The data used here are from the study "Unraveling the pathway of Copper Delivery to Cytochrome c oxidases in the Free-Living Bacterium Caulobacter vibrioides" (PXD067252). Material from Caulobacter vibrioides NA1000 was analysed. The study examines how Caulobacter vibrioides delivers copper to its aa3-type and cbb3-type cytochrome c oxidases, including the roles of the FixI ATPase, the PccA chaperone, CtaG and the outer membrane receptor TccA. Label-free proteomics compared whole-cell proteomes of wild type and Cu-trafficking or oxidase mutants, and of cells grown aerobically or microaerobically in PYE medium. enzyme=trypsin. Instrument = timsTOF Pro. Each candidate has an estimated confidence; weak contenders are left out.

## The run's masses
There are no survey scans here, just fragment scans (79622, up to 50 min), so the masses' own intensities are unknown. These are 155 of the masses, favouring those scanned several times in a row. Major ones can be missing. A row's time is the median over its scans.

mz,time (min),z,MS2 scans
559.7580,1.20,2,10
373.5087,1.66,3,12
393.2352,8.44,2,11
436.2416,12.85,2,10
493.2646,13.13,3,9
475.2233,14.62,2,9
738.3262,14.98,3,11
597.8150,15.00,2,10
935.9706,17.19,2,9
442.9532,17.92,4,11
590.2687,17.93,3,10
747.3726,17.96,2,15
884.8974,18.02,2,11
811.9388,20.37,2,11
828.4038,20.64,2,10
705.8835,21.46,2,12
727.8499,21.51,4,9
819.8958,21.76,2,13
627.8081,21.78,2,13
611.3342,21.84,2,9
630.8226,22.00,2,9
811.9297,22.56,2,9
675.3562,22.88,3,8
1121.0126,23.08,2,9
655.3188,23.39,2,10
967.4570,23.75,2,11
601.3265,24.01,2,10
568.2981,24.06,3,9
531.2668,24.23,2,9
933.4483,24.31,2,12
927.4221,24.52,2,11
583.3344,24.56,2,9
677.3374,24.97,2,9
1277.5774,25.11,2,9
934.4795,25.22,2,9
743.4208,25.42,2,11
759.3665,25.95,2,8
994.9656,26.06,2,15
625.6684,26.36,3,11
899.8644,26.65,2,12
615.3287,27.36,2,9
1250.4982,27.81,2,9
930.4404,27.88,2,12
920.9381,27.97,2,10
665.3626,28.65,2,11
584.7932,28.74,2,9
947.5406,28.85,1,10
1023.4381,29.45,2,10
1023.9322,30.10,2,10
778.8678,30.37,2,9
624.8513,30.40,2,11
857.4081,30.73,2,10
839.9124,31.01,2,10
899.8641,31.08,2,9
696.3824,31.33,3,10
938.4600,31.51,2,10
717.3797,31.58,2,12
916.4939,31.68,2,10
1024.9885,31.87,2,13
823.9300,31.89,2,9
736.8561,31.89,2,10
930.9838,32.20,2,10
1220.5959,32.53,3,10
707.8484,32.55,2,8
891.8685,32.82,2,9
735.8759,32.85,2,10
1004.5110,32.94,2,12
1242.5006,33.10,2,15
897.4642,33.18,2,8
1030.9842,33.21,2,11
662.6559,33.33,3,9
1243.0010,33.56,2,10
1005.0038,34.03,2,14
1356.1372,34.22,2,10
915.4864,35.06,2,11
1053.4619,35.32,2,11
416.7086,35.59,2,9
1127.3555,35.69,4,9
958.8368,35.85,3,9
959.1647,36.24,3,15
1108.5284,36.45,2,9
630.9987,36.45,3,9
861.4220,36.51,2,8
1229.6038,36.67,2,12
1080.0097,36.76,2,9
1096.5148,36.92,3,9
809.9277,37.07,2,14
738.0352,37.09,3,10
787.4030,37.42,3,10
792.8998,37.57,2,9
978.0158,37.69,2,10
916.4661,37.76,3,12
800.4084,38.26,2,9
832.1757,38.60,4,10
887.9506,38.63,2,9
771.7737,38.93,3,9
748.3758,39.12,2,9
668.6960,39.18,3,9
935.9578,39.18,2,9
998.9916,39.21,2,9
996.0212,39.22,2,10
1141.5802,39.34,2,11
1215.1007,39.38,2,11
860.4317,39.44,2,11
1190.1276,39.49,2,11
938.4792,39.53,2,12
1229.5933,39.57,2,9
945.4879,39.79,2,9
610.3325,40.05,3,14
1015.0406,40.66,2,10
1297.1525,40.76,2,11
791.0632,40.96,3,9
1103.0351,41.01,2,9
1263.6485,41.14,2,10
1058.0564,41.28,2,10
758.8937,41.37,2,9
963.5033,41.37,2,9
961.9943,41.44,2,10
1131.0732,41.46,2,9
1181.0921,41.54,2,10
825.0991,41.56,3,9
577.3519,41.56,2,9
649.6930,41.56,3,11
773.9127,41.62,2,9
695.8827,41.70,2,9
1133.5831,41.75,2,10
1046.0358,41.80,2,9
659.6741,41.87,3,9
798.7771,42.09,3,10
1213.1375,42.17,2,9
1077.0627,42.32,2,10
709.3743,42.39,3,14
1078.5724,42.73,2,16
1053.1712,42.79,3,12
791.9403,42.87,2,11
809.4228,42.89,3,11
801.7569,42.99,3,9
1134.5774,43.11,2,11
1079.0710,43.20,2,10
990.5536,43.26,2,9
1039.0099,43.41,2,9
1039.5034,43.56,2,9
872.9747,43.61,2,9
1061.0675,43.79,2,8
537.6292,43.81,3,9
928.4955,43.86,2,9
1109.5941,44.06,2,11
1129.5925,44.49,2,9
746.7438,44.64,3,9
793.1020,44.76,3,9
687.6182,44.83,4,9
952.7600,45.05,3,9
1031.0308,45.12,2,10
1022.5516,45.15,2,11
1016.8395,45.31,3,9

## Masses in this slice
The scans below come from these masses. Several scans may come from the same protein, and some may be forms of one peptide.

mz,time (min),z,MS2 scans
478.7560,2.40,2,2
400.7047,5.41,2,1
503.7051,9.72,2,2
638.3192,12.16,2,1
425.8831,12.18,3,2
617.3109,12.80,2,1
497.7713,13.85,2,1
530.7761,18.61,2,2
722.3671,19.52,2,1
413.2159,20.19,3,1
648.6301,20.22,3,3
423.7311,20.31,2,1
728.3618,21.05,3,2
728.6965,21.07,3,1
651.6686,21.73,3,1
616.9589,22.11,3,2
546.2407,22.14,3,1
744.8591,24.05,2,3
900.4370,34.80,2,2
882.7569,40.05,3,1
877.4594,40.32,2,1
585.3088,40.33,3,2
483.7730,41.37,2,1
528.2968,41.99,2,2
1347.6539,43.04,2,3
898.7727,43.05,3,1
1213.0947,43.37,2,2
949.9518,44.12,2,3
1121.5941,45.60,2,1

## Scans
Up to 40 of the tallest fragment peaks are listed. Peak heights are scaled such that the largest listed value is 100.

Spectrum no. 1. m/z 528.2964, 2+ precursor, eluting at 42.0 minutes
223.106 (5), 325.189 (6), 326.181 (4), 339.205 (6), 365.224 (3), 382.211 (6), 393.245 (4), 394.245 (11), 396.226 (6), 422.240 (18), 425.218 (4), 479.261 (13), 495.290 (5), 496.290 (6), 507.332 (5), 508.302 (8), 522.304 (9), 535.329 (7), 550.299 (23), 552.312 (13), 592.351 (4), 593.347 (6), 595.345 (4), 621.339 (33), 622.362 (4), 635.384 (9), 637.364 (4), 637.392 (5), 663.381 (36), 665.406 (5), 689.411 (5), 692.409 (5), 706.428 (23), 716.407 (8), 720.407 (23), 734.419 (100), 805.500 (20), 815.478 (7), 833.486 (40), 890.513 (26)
Fragment ions: 593.347 = y5, 692.409 = y6, 805.500 = y7, 890.513 = b8, 394.245 = y7-H2O(2+), 223.106 = a2
Candidates:
  YSIVLRGTF (prob. 0.90)
Source protein: TonB-dependent receptor (CCNA_00827, A0A0H3C7W6)

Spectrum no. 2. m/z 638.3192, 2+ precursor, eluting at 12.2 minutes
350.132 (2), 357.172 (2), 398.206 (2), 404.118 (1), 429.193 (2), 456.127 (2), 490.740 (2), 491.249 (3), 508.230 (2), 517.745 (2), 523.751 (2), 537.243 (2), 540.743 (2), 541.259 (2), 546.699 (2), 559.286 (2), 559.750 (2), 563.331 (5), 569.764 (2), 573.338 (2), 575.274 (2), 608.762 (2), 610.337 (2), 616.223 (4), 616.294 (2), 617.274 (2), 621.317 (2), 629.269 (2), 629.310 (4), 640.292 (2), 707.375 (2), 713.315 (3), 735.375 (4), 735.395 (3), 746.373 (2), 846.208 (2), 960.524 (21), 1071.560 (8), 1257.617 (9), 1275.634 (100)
Fragment ions: 563.331 = y4, 735.375 = y6, 960.524 = y8, 541.259 = b5, 713.315 = b7, 1071.560 = y9-H2O, 629.310 = precursor-H2O(2+), 1275.634 = precursor
Candidates:
  GEEPKGDYKPR (prob. 0.90)
Source protein: DEAD-box RNA helicase-like protein (CCNA_01546, A0A0H3C896)

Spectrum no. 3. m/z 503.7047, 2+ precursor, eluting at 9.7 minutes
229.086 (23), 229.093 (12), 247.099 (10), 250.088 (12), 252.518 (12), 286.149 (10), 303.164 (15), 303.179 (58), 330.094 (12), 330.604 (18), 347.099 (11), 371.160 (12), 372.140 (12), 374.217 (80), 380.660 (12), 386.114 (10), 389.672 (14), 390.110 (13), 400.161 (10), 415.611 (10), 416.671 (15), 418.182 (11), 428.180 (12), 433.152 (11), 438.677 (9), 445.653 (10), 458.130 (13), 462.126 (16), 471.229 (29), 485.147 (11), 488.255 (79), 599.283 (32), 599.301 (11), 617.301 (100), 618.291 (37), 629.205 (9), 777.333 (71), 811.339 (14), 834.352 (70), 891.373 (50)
Fragment ions: 303.179 = y3, 374.217 = y4, 488.255 = y5, 617.301 = y6, 777.333 = y7, 834.352 = y8, 891.373 = y9, 390.110 = b4, 286.149 = y3-NH3, 471.229 = y5-NH3, 599.283 = y6-H2O, 380.660 = y7-NH3(2+)
Candidates:
  N(+0.98)GGC(+57.02)ENAAGR (prob. 0.99)
Source protein: Chaperone protein DnaJ (dnaJ, P22305)

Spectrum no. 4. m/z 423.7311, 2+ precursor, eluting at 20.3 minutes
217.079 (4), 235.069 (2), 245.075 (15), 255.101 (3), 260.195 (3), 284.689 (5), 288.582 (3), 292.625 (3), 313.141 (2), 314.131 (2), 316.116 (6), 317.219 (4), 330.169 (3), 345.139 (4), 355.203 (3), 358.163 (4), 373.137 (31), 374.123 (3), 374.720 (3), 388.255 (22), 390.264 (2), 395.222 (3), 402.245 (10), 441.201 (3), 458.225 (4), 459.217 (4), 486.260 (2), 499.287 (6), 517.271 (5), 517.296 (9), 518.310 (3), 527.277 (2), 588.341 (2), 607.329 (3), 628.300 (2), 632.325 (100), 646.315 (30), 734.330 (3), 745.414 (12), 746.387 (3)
Fragment ions: 260.195 = y2, 317.219 = y3, 388.255 = y4, 517.296 = y5, 632.325 = y6, 745.414 = y7, 330.169 = b3, 459.217 = b4, 499.287 = y5-H2O, 441.201 = b4-H2O, 245.075 = int DE, 316.116 = int DEA, 358.163 = int IDE, 373.137 = int DEAG
Candidates:
  TIDEAGLK (prob. 0.99)
Source protein: Chaperone protein DnaJ (dnaJ, P22305)

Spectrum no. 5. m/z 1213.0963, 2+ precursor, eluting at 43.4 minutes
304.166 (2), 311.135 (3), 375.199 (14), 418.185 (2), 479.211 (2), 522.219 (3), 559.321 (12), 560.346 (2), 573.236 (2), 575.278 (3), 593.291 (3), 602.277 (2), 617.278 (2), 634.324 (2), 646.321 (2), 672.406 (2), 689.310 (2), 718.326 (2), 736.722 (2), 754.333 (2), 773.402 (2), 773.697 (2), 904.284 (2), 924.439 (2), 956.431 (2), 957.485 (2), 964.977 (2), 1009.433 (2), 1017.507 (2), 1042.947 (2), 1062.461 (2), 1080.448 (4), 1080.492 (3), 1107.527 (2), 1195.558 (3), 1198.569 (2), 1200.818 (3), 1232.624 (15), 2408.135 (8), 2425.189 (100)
Fragment ions: 304.166 = y2, 375.199 = y3, 559.321 = y5, 672.406 = y6, 1232.624 = y11, 593.291 = b6, 1009.433 = b9, 1080.492 = b10, 964.977 = y17-NH3(2+), 575.278 = b6-H2O, 1062.461 = b10-H2O, 2425.189 = precursor
Candidates:
  SSFASLC(+57.02)QQALGPQDYLAIAER (prob. 0.90)
Source protein: Cell division protein ZapE (zapE, A0A0H3CC45)

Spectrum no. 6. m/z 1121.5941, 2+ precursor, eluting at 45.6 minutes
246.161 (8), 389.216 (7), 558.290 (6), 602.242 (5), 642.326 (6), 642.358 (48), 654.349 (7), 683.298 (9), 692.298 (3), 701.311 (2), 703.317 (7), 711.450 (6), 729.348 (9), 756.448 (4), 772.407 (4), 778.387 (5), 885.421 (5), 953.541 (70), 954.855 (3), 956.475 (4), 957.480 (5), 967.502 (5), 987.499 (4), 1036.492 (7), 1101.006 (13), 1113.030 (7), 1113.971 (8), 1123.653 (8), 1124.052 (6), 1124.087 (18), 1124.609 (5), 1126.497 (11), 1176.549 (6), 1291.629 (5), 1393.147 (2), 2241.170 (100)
Fragment ions: 642.358 = y6, 953.541 = y9, 1123.653 = y11, 701.311 = b8, 885.421 = b10, 956.475 = b11, 1176.549 = b13, 683.298 = b8-H2O, 957.480 = b11+i
Candidates:
  GGLSGVDDLAAYGIPTIPEAVAR (prob. 0.90)
Source protein: Phosphotransferase family protein (CCNA_00301, A0A0H3C4Z9)

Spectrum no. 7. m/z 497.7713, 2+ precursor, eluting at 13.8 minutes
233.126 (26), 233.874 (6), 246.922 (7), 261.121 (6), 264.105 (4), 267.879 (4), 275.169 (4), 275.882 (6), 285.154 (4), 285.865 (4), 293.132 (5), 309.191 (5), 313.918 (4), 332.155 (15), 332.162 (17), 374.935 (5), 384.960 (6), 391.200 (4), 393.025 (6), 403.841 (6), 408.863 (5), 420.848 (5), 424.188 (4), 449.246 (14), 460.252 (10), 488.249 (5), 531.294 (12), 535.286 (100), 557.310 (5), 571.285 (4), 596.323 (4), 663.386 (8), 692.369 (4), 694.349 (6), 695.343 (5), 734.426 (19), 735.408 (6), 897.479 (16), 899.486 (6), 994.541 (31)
Fragment ions: 275.169 = y3, 535.286 = y5, 663.386 = y6, 734.426 = y7, 897.479 = y8, 449.246 = y8(2+), 261.121 = b2, 332.162 = b3, 460.252 = b4, 557.310 = b5, 233.126 = a2, 994.541 = precursor
Candidates:
  PYAKPYAGK (prob. 0.99)
Source protein: DEAD-box RNA helicase-like protein (CCNA_01546, A0A0H3C896)

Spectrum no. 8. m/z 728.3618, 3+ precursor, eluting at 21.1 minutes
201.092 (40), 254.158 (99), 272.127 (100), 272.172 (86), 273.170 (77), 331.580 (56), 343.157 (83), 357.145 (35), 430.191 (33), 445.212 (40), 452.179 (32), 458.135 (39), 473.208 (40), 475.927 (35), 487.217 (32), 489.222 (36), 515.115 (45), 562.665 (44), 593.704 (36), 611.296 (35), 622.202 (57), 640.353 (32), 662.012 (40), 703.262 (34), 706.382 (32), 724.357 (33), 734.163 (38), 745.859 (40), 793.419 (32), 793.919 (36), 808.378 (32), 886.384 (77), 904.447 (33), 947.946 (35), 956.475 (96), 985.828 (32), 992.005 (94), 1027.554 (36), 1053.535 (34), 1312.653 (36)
Fragment ions: 272.172 = y2, 956.475 = y18(2+), 992.005 = y19(2+), 272.127 = b3, 343.157 = b4, 886.384 = b9, 254.158 = y2-H2O, 1053.535 = y10-NH3, 640.353 = y12-H2O(2+), 947.946 = b19-NH3(2+)
Candidates:
  AEAAEQSAQNLNSGTKPVDPR (prob. 0.90)
Source protein: Phosphotransferase family protein (CCNA_00301, A0A0H3C4Z9)

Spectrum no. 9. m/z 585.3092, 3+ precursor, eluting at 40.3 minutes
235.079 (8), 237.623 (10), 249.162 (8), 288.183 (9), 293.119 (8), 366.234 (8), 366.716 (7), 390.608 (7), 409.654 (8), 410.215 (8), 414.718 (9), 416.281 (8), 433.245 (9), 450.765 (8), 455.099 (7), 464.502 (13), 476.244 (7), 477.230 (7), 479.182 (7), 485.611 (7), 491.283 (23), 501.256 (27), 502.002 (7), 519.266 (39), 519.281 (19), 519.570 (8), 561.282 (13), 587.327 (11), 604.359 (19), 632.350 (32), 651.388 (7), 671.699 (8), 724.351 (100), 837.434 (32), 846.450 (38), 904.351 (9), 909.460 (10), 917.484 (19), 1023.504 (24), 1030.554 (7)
Fragment ions: 561.282 = y5, 724.351 = y6, 837.434 = y7, 1023.504 = y9, 519.266 = b4, 632.350 = b5, 846.450 = b7, 917.484 = b8, 1030.554 = b9, 410.215 = y7-H2O(2+), 501.256 = b4-H2O, 414.718 = b7-H2O(2+), 604.359 = a5, 477.230 = int ALYE
Candidates:
  RFNTLVDALYEADVK (prob. 0.99)
Source protein: Cell division protein ZapE (zapE, A0A0H3CC45)

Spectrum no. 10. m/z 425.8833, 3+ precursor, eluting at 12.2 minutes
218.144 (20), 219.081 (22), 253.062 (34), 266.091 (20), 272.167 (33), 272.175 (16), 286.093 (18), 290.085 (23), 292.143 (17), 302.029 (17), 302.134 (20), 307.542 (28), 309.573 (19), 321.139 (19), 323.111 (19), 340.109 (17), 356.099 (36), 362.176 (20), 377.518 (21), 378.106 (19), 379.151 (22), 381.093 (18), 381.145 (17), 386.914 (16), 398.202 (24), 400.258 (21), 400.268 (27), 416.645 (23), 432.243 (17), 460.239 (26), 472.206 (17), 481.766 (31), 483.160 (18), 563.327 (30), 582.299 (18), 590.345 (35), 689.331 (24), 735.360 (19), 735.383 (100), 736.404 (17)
Fragment ions: 272.175 = y2, 400.268 = y3, 563.327 = y4, 735.383 = y6, 432.243 = y7(2+)
Candidates:
  GEEPKGDYKPR (prob. 0.99)
Source protein: DEAD-box RNA helicase-like protein (CCNA_01546, A0A0H3C896)

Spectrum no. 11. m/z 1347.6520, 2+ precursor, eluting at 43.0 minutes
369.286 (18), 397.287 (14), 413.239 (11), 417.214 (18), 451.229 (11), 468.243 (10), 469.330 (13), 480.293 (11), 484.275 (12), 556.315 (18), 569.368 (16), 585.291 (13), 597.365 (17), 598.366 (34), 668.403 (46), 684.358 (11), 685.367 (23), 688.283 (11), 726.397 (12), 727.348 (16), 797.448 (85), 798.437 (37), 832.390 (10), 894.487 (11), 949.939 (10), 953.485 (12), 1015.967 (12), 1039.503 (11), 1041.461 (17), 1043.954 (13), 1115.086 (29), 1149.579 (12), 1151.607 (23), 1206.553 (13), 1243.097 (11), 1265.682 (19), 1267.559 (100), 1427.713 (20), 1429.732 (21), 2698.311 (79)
Fragment ions: 451.229 = y3, 727.348 = y5, 1041.461 = y9, 1267.559 = y11, 397.287 = b4, 597.365 = b6, 668.403 = b7, 797.448 = b8, 894.487 = b9, 1151.607 = b11, 369.286 = a4, 569.368 = a6
Candidates:
  LVALAEAEPEQLYPEGEGAFEFER (prob. 0.90)
Source protein: Cell division protein ZapE (zapE, A0A0H3CC45)

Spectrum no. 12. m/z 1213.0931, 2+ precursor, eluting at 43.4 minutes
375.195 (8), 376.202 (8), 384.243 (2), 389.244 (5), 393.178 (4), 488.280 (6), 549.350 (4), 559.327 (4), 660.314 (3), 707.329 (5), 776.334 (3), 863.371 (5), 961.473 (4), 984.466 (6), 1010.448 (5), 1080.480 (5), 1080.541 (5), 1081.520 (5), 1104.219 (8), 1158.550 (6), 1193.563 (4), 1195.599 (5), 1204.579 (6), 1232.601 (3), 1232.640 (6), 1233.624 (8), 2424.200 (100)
Same precursor as scan 5 and at about the same time. Recurring here: scan 5's b10, y3, y5 and y11.
Fragment ions: 375.195 = y3, 488.280 = y4, 559.327 = y5, 1232.640 = y11, 393.178 = b4, 1080.480 = b10, 1193.563 = b11, 863.371 = b8-H2O, 1204.579 = precursor-NH3(2+)
Candidates:
  SSFASLC(+57.02)QQALGPQDYLAIAER (prob. 0.90)
Source protein: Cell division protein ZapE (zapE, A0A0H3CC45)

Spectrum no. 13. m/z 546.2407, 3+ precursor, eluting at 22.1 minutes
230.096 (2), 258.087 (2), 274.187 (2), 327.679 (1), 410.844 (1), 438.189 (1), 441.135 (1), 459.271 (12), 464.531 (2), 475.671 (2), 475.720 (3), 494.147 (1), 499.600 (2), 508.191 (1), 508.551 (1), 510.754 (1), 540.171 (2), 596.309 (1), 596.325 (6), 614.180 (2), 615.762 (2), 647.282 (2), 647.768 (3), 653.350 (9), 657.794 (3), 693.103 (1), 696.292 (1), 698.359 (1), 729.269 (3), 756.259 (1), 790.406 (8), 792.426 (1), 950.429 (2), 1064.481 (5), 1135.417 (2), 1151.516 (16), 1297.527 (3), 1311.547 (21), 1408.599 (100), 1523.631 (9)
Fragment ions: 274.187 = y2, 459.271 = y4, 596.325 = y5, 653.350 = y6, 790.406 = y7, 950.429 = y8, 475.720 = y8(2+), 1064.481 = y9, 1151.516 = y10, 1311.547 = y11, 1408.599 = y12, 1523.631 = y13, 647.768 = y11-NH3(2+), 696.292 = y12-NH3(2+), 756.259 = int PC(+57.02)SNC(+57.02)H
Candidates:
  LDPC(+57.02)SNC(+57.02)HGHGQVR (prob. 0.99)
Source protein: Chaperone protein DnaJ (dnaJ, P22305)

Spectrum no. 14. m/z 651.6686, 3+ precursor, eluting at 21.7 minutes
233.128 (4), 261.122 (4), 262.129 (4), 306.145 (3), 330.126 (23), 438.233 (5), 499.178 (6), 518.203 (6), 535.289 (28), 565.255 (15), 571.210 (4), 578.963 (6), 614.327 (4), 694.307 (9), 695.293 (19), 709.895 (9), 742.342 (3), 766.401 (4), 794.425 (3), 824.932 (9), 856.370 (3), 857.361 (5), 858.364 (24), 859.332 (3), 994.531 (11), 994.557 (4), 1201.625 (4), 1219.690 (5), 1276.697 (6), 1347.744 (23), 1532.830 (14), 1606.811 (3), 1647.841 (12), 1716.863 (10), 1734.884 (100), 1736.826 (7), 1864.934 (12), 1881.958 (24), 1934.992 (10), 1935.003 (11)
Fragment ions: 438.233 = y4, 535.289 = y5, 994.531 = y9, 1219.690 = y11, 1276.697 = y12, 1347.744 = y13, 709.895 = y14(2+), 1532.830 = y15, 1647.841 = y16, 1734.884 = y17, 578.963 = y17(3+), 1881.958 = y18, 306.145 = b3, 1716.863 = y17-H2O, 1864.934 = y18-NH3, 233.128 = int PY-CO, 261.122 = int PY
Candidates:
  AFSDNAAGPKPYAKPYAGK (prob. 0.99)
Source protein: DEAD-box RNA helicase-like protein (CCNA_01546, A0A0H3C896)

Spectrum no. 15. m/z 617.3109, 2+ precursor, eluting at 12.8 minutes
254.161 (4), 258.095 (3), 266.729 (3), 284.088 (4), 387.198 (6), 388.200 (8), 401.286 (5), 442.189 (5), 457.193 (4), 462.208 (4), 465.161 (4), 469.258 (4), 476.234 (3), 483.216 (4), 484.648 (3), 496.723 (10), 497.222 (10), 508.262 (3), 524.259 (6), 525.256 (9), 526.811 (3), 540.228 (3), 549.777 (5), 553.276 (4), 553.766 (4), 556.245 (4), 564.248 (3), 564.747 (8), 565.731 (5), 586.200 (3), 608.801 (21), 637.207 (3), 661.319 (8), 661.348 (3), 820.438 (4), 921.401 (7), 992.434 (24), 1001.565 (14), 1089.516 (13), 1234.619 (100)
Fragment ions: 387.198 = y3, 524.259 = y4, 661.319 = y5, 921.401 = y7, 992.434 = y8, 496.723 = y8(2+), 608.801 = precursor-NH3(2+), 497.222 = y8(2+)+i
Candidates:
  KLAMEHHPDR (prob. 0.99)
Source protein: Chaperone protein DnaJ (dnaJ, P22305)

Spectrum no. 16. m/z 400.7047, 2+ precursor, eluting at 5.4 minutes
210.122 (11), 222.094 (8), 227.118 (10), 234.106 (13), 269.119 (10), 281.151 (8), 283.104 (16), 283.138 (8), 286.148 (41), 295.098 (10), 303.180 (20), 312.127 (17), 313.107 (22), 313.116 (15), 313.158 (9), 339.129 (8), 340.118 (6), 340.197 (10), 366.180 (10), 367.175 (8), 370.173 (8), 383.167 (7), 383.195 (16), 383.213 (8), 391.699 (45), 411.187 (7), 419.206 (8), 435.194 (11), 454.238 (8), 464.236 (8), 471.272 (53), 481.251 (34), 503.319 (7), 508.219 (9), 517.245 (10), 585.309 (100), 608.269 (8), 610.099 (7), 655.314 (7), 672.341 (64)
Fragment ions: 303.180 = y2, 471.272 = y4, 585.309 = y5, 672.341 = y6, 286.148 = y2-NH3, 454.238 = y4-NH3, 655.314 = y6-NH3, 312.127 = b3-H2O, 313.116 = b3-NH3, 383.167 = b4-H2O, 608.269 = b6-H2O, 391.699 = precursor-H2O(2+), 283.138 = int NAP, 370.173 = int SNAP
Candidates:
  QSNAPQR (prob. 0.98)
Source protein: Chaperone protein DnaJ (dnaJ, P22305)

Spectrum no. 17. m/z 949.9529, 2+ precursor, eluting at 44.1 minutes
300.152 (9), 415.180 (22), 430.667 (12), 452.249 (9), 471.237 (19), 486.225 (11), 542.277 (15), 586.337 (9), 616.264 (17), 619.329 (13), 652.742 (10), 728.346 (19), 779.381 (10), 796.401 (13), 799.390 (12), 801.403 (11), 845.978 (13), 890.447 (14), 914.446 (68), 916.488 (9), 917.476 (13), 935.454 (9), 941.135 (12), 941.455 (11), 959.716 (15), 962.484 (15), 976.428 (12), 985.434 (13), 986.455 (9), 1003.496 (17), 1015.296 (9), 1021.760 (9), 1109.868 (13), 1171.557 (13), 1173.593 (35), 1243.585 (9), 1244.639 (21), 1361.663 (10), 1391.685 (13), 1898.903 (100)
Fragment ions: 914.446 = y8, 1171.557 = y11, 542.277 = b5, 728.346 = b7, 799.390 = b8, 985.434 = b10, 300.152 = int ADL, 415.180 = int ADLD
Candidates:
  LEADLDAAGEPGFSFFGR (prob. 0.60)
  another sequence or form (prob. 0.40)
Source protein: Cell division protein ZapE (zapE, A0A0H3CC45), if the peptide is right

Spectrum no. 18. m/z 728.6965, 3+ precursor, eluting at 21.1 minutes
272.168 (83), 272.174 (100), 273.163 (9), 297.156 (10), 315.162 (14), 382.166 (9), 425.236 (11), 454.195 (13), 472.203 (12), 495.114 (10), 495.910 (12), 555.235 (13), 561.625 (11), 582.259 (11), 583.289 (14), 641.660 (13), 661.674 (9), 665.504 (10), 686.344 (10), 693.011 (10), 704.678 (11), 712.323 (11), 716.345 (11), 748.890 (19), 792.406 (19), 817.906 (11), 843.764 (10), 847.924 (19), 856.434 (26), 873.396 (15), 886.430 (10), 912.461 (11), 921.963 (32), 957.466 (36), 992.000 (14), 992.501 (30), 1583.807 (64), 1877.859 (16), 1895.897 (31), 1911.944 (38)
Fragment ions: 272.174 = y2, 748.890 = y14(2+), 1583.807 = y15, 792.406 = y15(2+), 856.434 = y16(2+), 1911.944 = y18, 992.000 = y19(2+), 704.678 = y20(3+), 472.203 = b5, 847.924 = y16-NH3(2+), 454.195 = b5-H2O, 992.501 = y19(2+)+i
Candidates:
  AEAAEQSAQNLNSGTKPVDPR picked at isotope +1 (prob. 0.90)
Source protein: Phosphotransferase family protein (CCNA_00301, A0A0H3C4Z9)

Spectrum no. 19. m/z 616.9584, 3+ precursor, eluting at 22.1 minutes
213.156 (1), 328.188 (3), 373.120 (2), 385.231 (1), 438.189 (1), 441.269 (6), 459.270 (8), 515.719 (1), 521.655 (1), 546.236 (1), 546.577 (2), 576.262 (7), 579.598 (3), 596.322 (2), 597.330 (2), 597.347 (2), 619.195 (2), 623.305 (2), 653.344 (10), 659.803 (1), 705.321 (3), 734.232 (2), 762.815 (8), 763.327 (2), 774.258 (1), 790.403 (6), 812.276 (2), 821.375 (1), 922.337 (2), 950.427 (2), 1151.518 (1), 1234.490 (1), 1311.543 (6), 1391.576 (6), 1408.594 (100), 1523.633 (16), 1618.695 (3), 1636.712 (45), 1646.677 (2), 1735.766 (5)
Compared with scan 13, the neutral mass is about 212.15 Da heavier. Shared peaks include scan 13's y5, y6, y7, y8, y10, y11, y12 and y13.
Fragment ions: 459.270 = y4, 596.322 = y5, 653.344 = y6, 790.403 = y7, 950.427 = y8, 1151.518 = y10, 576.262 = y10(2+), 1311.543 = y11, 1408.594 = y12, 1523.633 = y13, 1636.712 = y14, 546.236 = y14(3+), 1735.766 = y15, 213.156 = b2, 441.269 = b4, 1391.576 = y12-NH3, 1618.695 = y14-H2O, 328.188 = int VLD, 619.195 = int PC(+57.02)SNC(+57.02)
Candidates:
  LVLDPC(+57.02)SNC(+57.02)HGHGQVR (prob. 0.99)
Source protein: Chaperone protein DnaJ (dnaJ, P22305)

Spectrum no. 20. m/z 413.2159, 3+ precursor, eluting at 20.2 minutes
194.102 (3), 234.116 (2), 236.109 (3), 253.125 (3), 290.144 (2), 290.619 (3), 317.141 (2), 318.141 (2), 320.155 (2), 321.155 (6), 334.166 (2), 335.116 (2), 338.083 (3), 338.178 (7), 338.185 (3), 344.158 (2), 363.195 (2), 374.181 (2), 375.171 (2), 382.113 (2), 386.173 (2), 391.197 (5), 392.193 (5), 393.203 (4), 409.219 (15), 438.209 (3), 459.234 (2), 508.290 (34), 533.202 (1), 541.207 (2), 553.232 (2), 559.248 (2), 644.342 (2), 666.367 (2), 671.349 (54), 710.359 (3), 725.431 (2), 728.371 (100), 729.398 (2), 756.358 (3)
Fragment ions: 338.185 = y2, 409.219 = y3, 666.367 = y5, 728.371 = b6, 321.155 = y2-NH3, 392.193 = y3-NH3, 710.359 = b6-H2O, 344.158 = a3
Candidates:
  (+42.01)-MPTSLRTAYR (prob. 0.70)
  another sequence or form (prob. 0.30)
Source protein: Cell division protein ZapE (zapE, A0A0H3CC45), if the peptide is right

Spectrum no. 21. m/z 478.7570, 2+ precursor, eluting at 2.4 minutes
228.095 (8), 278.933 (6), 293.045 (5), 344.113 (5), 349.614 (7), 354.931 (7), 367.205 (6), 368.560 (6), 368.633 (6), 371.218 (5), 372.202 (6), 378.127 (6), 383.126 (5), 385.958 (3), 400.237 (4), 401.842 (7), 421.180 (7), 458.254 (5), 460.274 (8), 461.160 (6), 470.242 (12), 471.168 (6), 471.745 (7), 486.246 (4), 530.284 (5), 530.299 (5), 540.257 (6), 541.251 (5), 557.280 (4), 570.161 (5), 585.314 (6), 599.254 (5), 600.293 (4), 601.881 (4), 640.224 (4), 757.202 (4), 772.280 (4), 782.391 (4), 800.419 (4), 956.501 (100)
Fragment ions: 400.237 = y3, 585.314 = y5, 800.419 = y7, 372.202 = b3, 486.246 = b4, 557.280 = b5, 782.391 = b7, 540.257 = b5-NH3, 458.254 = a4, 470.242 = precursor-NH3(2+)
Candidates:
  RQSNAPQR (prob. 0.90)
Source protein: Chaperone protein DnaJ (dnaJ, P22305)

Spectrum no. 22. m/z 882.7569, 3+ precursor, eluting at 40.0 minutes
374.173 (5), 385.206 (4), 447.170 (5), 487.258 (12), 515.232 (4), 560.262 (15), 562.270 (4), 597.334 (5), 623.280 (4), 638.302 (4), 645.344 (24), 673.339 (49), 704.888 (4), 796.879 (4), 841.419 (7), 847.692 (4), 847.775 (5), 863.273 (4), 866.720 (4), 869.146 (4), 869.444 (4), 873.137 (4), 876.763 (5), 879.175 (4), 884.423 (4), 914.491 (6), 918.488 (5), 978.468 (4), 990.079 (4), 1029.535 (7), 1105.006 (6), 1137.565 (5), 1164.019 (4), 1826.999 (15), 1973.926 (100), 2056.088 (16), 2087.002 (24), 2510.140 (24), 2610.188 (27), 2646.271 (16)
Fragment ions: 1973.926 = y18, 2087.002 = y19, 374.173 = b3, 560.262 = b4, 673.339 = b5, 841.419 = y7-H2O, 978.468 = y18-H2O(2+), 645.344 = a5, 876.763 = precursor-H2O(3+), 2646.271 = precursor, 385.206 = int PSTV, 447.170 = int MEW
Candidates:
  LMEWLPSTVPSDDQTSIVHGDYR (prob. 0.60)
  another sequence or form (prob. 0.40)
Source protein: Phosphotransferase family protein (CCNA_00301, A0A0H3C4Z9), if the peptide is right

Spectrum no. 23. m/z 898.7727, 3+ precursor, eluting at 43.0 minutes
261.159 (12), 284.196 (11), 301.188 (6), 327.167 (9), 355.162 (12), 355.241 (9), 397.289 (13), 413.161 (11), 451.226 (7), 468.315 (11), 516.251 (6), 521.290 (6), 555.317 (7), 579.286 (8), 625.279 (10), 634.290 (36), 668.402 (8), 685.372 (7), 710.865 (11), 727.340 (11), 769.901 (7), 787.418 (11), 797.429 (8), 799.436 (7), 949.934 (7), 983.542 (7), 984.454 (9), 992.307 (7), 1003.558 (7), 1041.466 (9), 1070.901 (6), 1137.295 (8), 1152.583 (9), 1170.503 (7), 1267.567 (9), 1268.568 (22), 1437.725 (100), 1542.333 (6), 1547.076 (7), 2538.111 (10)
Same neutral mass as scan 11, at another charge and at about the same time. Shared peaks include scan 11's b7, y3, y5, y9 and y11.
Fragment ions: 451.226 = y3, 727.340 = y5, 984.454 = y8, 1041.466 = y9, 1170.503 = y10, 1267.567 = y11, 634.290 = y11(2+), 284.196 = b3, 468.315 = b5, 668.402 = b7, 797.429 = b8, 355.162 = y5-H2O(2+), 625.279 = y11-H2O(2+)
Candidates:
  LVALAEAEPEQLYPEGEGAFEFER (prob. 0.90)
Source protein: Cell division protein ZapE (zapE, A0A0H3CC45)

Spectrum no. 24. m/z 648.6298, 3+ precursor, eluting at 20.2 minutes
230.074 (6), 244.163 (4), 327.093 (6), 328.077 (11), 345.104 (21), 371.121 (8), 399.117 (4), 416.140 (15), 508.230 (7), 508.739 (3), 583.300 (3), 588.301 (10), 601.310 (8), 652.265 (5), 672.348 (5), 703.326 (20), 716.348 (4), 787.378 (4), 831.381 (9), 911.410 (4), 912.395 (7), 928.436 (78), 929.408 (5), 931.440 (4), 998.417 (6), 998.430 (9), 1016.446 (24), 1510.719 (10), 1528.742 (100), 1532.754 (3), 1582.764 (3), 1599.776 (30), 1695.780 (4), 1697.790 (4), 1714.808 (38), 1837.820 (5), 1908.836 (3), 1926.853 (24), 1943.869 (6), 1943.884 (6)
Fragment ions: 244.163 = y2, 588.301 = y6, 703.326 = y7, 831.381 = y8, 928.436 = y9, 508.230 = y10(2+), 716.348 = y13(2+), 1528.742 = y14, 1599.776 = y15, 1714.808 = y16, 230.074 = b2, 345.104 = b3, 416.140 = b4, 929.408 = b8, 1016.446 = b9, 1510.719 = y14-H2O, 1582.764 = y15-NH3, 1697.790 = y16-NH3, 327.093 = b3-H2O, 328.077 = b3-NH3, 399.117 = b4-NH3, 652.265 = b6-NH3, 911.410 = b8-H2O, 912.395 = b8-NH3, 998.430 = b9-H2O, 1943.869 = precursor, 601.310 = int PRPYS
Candidates:
  DNDAPRPYSPQDSEGAPK (prob. 0.99)
Source protein: DEAD-box RNA helicase-like protein (CCNA_01546, A0A0H3C896)

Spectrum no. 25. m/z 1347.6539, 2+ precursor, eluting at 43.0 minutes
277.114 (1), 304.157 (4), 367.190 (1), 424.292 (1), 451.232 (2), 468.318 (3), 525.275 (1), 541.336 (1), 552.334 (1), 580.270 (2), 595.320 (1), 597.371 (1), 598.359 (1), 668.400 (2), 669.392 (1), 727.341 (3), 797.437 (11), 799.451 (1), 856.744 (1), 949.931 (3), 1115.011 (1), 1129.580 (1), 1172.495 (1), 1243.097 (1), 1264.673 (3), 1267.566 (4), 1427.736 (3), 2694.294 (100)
Same neutral mass as scan 23, at another charge and at about the same time. The peaks in common include scan 23's b5, b7, b8, y3, y5 and y11.
Fragment ions: 304.157 = y2, 451.232 = y3, 580.270 = y4, 727.341 = y5, 1267.566 = y11, 468.318 = b5, 597.371 = b6, 668.400 = b7, 797.437 = b8, 1264.673 = b12, 1427.736 = b13, 2694.294 = precursor
Candidates:
  LVALAEAEPEQLYPEGEGAFEFER (prob. 0.90)
Source protein: Cell division protein ZapE (zapE, A0A0H3CC45)

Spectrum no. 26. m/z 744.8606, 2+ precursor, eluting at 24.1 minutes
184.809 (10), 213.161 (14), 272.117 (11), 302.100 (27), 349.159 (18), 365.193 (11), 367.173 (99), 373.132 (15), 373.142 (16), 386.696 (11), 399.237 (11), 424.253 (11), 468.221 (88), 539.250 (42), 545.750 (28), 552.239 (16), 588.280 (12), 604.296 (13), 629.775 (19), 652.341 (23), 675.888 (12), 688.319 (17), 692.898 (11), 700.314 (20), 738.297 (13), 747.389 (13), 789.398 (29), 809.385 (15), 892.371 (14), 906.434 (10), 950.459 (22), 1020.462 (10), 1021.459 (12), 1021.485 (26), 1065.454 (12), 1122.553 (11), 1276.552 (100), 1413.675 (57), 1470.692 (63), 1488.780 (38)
Fragment ions: 367.173 = y4, 468.221 = y5, 539.250 = y6, 652.341 = y7, 789.398 = y8, 545.750 = y11(2+), 1276.552 = y13, 688.319 = y14(2+), 213.161 = b2, 700.314 = b7, 950.459 = b9, 1021.485 = b10, 1122.553 = b11, 1413.675 = b14, 349.159 = y4-H2O, 629.775 = y13-H2O(2+), 302.100 = int DAD
Candidates:
  LVADADDHLATPGHG (prob. 0.99)
Source protein: Uncharacterized protein (CCNA_00887, A0A0H3C818)

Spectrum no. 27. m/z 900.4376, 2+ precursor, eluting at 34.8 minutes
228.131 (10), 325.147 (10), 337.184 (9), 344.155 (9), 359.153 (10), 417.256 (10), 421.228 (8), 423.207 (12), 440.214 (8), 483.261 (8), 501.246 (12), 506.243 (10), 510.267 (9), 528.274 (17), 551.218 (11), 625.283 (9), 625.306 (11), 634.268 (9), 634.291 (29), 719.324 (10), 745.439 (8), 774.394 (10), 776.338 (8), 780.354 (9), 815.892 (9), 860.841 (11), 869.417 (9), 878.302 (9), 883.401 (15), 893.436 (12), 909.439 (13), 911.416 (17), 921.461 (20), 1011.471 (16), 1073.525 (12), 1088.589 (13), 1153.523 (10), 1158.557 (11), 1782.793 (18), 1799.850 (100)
Fragment ions: 634.268 = y6, 1011.471 = y9, 506.243 = y9(2+), 1158.557 = y10, 228.131 = b3, 528.274 = b6, 501.246 = y5-H2O, 440.214 = b5-NH3, 510.267 = b6-H2O, 625.283 = b7-NH3, 1799.850 = precursor
Candidates:
  GLGTQANFTYIDSEGAR (prob. 0.90)
Source protein: TonB-dependent receptor (CCNA_00827, A0A0H3C7W6)

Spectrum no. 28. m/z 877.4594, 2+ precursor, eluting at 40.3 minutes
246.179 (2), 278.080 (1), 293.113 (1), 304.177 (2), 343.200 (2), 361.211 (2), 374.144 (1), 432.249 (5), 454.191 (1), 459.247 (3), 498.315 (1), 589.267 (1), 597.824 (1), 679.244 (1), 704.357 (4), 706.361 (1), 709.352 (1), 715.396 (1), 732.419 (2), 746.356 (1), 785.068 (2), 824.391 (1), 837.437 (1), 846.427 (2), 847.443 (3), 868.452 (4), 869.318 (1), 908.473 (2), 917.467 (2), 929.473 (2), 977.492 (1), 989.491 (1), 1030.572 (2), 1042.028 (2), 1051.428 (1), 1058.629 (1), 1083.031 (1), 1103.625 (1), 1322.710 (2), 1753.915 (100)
Fragment ions: 246.179 = y2, 361.211 = y3, 432.249 = y4, 837.437 = y7, 908.473 = y8, 304.177 = b2, 459.247 = b8(2+), 1030.572 = b9, 343.200 = y3-H2O, 746.356 = b13-NH3(2+), 868.452 = precursor-H2O(2+), 1753.915 = precursor
Candidates:
  RFNTLVDALYEADVK (prob. 0.99)
Source protein: Cell division protein ZapE (zapE, A0A0H3CC45)

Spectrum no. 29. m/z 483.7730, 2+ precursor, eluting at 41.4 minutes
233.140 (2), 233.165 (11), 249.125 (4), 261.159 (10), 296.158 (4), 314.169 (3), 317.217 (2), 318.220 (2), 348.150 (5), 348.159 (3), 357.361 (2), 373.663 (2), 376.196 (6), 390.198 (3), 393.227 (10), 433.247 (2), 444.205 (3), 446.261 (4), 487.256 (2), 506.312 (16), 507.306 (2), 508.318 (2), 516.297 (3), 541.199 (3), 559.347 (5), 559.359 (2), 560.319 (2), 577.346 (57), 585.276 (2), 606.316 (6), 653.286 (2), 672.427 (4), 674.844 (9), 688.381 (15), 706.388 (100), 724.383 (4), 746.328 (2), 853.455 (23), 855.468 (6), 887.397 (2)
Fragment ions: 393.227 = y3, 506.312 = y4, 577.346 = y5, 706.388 = y6, 853.455 = y7, 261.159 = b2, 390.198 = b3, 376.196 = y3-NH3, 560.319 = y5-NH3, 688.381 = y6-H2O, 233.165 = a2, 296.158 = int EAL-H2O, 314.169 = int EAL
Candidates:
  LFEALFAR (prob. 0.99)
Source protein: Cell division protein ZapE (zapE, A0A0H3CC45)
Looks chimeric with: LLFLPHDTADHIIEGLK [z=4] - 317.217 = y3, 446.261 = y4, 559.347 = y5, 672.427 = y6

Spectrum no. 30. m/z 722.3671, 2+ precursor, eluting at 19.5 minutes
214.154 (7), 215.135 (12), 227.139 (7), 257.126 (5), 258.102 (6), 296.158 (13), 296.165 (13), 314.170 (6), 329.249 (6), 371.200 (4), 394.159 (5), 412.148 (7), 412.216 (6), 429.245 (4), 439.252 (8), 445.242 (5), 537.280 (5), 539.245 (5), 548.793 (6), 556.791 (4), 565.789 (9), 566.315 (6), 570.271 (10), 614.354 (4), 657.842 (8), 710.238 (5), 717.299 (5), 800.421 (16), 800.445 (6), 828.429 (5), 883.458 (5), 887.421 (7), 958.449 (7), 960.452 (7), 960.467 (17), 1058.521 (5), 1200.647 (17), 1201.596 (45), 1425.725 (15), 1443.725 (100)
Fragment ions: 614.354 = y5, 800.421 = y7, 960.452 = y8, 537.280 = y9(2+), 565.789 = y10(2+), 1201.596 = y11, 657.842 = y12(2+), 314.170 = b3, 958.449 = b9, 227.139 = y2-NH3, 296.158 = b3-H2O, 215.135 = a2, 1443.725 = precursor, 371.200 = int KQN
Candidates:
  ELAGLC(+57.02)GEKQNPK (prob. 0.99)
Source protein: Chaperone protein DnaJ (dnaJ, P22305)

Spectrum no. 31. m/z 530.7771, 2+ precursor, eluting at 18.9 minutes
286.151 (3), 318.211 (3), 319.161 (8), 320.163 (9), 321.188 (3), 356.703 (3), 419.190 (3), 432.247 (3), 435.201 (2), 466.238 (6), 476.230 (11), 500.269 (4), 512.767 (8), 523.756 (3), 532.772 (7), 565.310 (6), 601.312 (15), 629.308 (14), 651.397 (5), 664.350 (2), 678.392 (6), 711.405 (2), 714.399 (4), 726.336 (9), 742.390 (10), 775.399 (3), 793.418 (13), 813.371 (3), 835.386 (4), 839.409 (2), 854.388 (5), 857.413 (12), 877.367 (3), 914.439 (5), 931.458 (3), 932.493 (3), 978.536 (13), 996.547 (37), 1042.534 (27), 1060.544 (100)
Fragment ions: none
Candidates: no peptide assigned

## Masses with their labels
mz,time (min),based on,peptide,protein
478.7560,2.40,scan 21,RQSNAPQR,dnaJ
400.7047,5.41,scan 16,QSNAPQR,dnaJ
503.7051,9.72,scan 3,N(+0.98)GGC(+57.02)ENAAGR,dnaJ
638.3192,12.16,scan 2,GEEPKGDYKPR,DEAD-box RNA helicase-like protein (A0A0H3C896)
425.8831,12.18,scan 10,GEEPKGDYKPR,DEAD-box RNA helicase-like protein (A0A0H3C896)
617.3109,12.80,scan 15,KLAMEHHPDR,dnaJ
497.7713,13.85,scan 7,PYAKPYAGK,DEAD-box RNA helicase-like protein (A0A0H3C896)
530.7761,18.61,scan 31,unlabelled,-
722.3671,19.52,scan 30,ELAGLC(+57.02)GEKQNPK,dnaJ
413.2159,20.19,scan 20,(+42.01)-MPTSLRTAYR (uncertain),"zapE, if the peptide is right"
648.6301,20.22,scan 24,DNDAPRPYSPQDSEGAPK,DEAD-box RNA helicase-like protein (A0A0H3C896)
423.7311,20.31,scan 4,TIDEAGLK,dnaJ
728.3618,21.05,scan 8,AEAAEQSAQNLNSGTKPVDPR,Phosphotransferase family protein (A0A0H3C4Z9)
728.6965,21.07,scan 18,AEAAEQSAQNLNSGTKPVDPR picked at isotope +1,Phosphotransferase family protein (A0A0H3C4Z9)
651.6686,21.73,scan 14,AFSDNAAGPKPYAKPYAGK,DEAD-box RNA helicase-like protein (A0A0H3C896)
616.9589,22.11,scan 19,LVLDPC(+57.02)SNC(+57.02)HGHGQVR,dnaJ
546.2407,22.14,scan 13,LDPC(+57.02)SNC(+57.02)HGHGQVR,dnaJ
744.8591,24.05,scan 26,LVADADDHLATPGHG,Uncharacterized protein (A0A0H3C818)
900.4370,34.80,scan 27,GLGTQANFTYIDSEGAR,TonB-dependent receptor (A0A0H3C7W6)
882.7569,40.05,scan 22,LMEWLPSTVPSDDQTSIVHGDYR (uncertain),"Phosphotransferase family protein (A0A0H3C4Z9), if the peptide is right"
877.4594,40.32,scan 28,RFNTLVDALYEADVK,zapE
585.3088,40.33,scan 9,RFNTLVDALYEADVK,zapE
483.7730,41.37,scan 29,LFEALFAR,zapE
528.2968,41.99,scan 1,YSIVLRGTF,TonB-dependent receptor (A0A0H3C7W6)
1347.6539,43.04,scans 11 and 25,LVALAEAEPEQLYPEGEGAFEFER,zapE
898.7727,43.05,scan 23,LVALAEAEPEQLYPEGEGAFEFER,zapE
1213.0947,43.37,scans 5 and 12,SSFASLC(+57.02)QQALGPQDYLAIAER,zapE
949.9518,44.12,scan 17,LEADLDAAGEPGFSFFGR (uncertain),"zapE, if the peptide is right"
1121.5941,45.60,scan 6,GGLSGVDDLAAYGIPTIPEAVAR,Phosphotransferase family protein (A0A0H3C4Z9)

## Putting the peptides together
- Scans 1 and 27: 2 peptides of TonB-dependent receptor (CCNA_00827, A0A0H3C7W6). These scans cover residues 822-838 and 967-975 of its 975 residues.
- Scans 2, 7, 10, 14 and 24: 4 peptides of DEAD-box RNA helicase-like protein (CCNA_01546, A0A0H3C896). These scans cover residues 618-628, 633-650 and 686-704 of its 741 residues.
- Scans 3, 4, 13, 15, 16, 19, 21 and 30: 8 peptides of Chaperone protein DnaJ (dnaJ, P22305). These scans cover residues 13-20, 25-44, 110-117, 196-211 and 355-367 of its 385 residues.
- Scans 5, 9, 11, 12, 23, 25, 28 and 29: 4 peptides of Cell division protein ZapE (zapE, A0A0H3CC45). These scans cover residues 158-165, 272-293 and 315-353 of its 372 residues. Scans 17 and 20 may belong here too.
- Scans 6, 8 and 18: 2 peptides of Phosphotransferase family protein (CCNA_00301, A0A0H3C4Z9). These scans cover residues 2-22 and 270-292 of its 360 residues. Scan 22 may belong here too.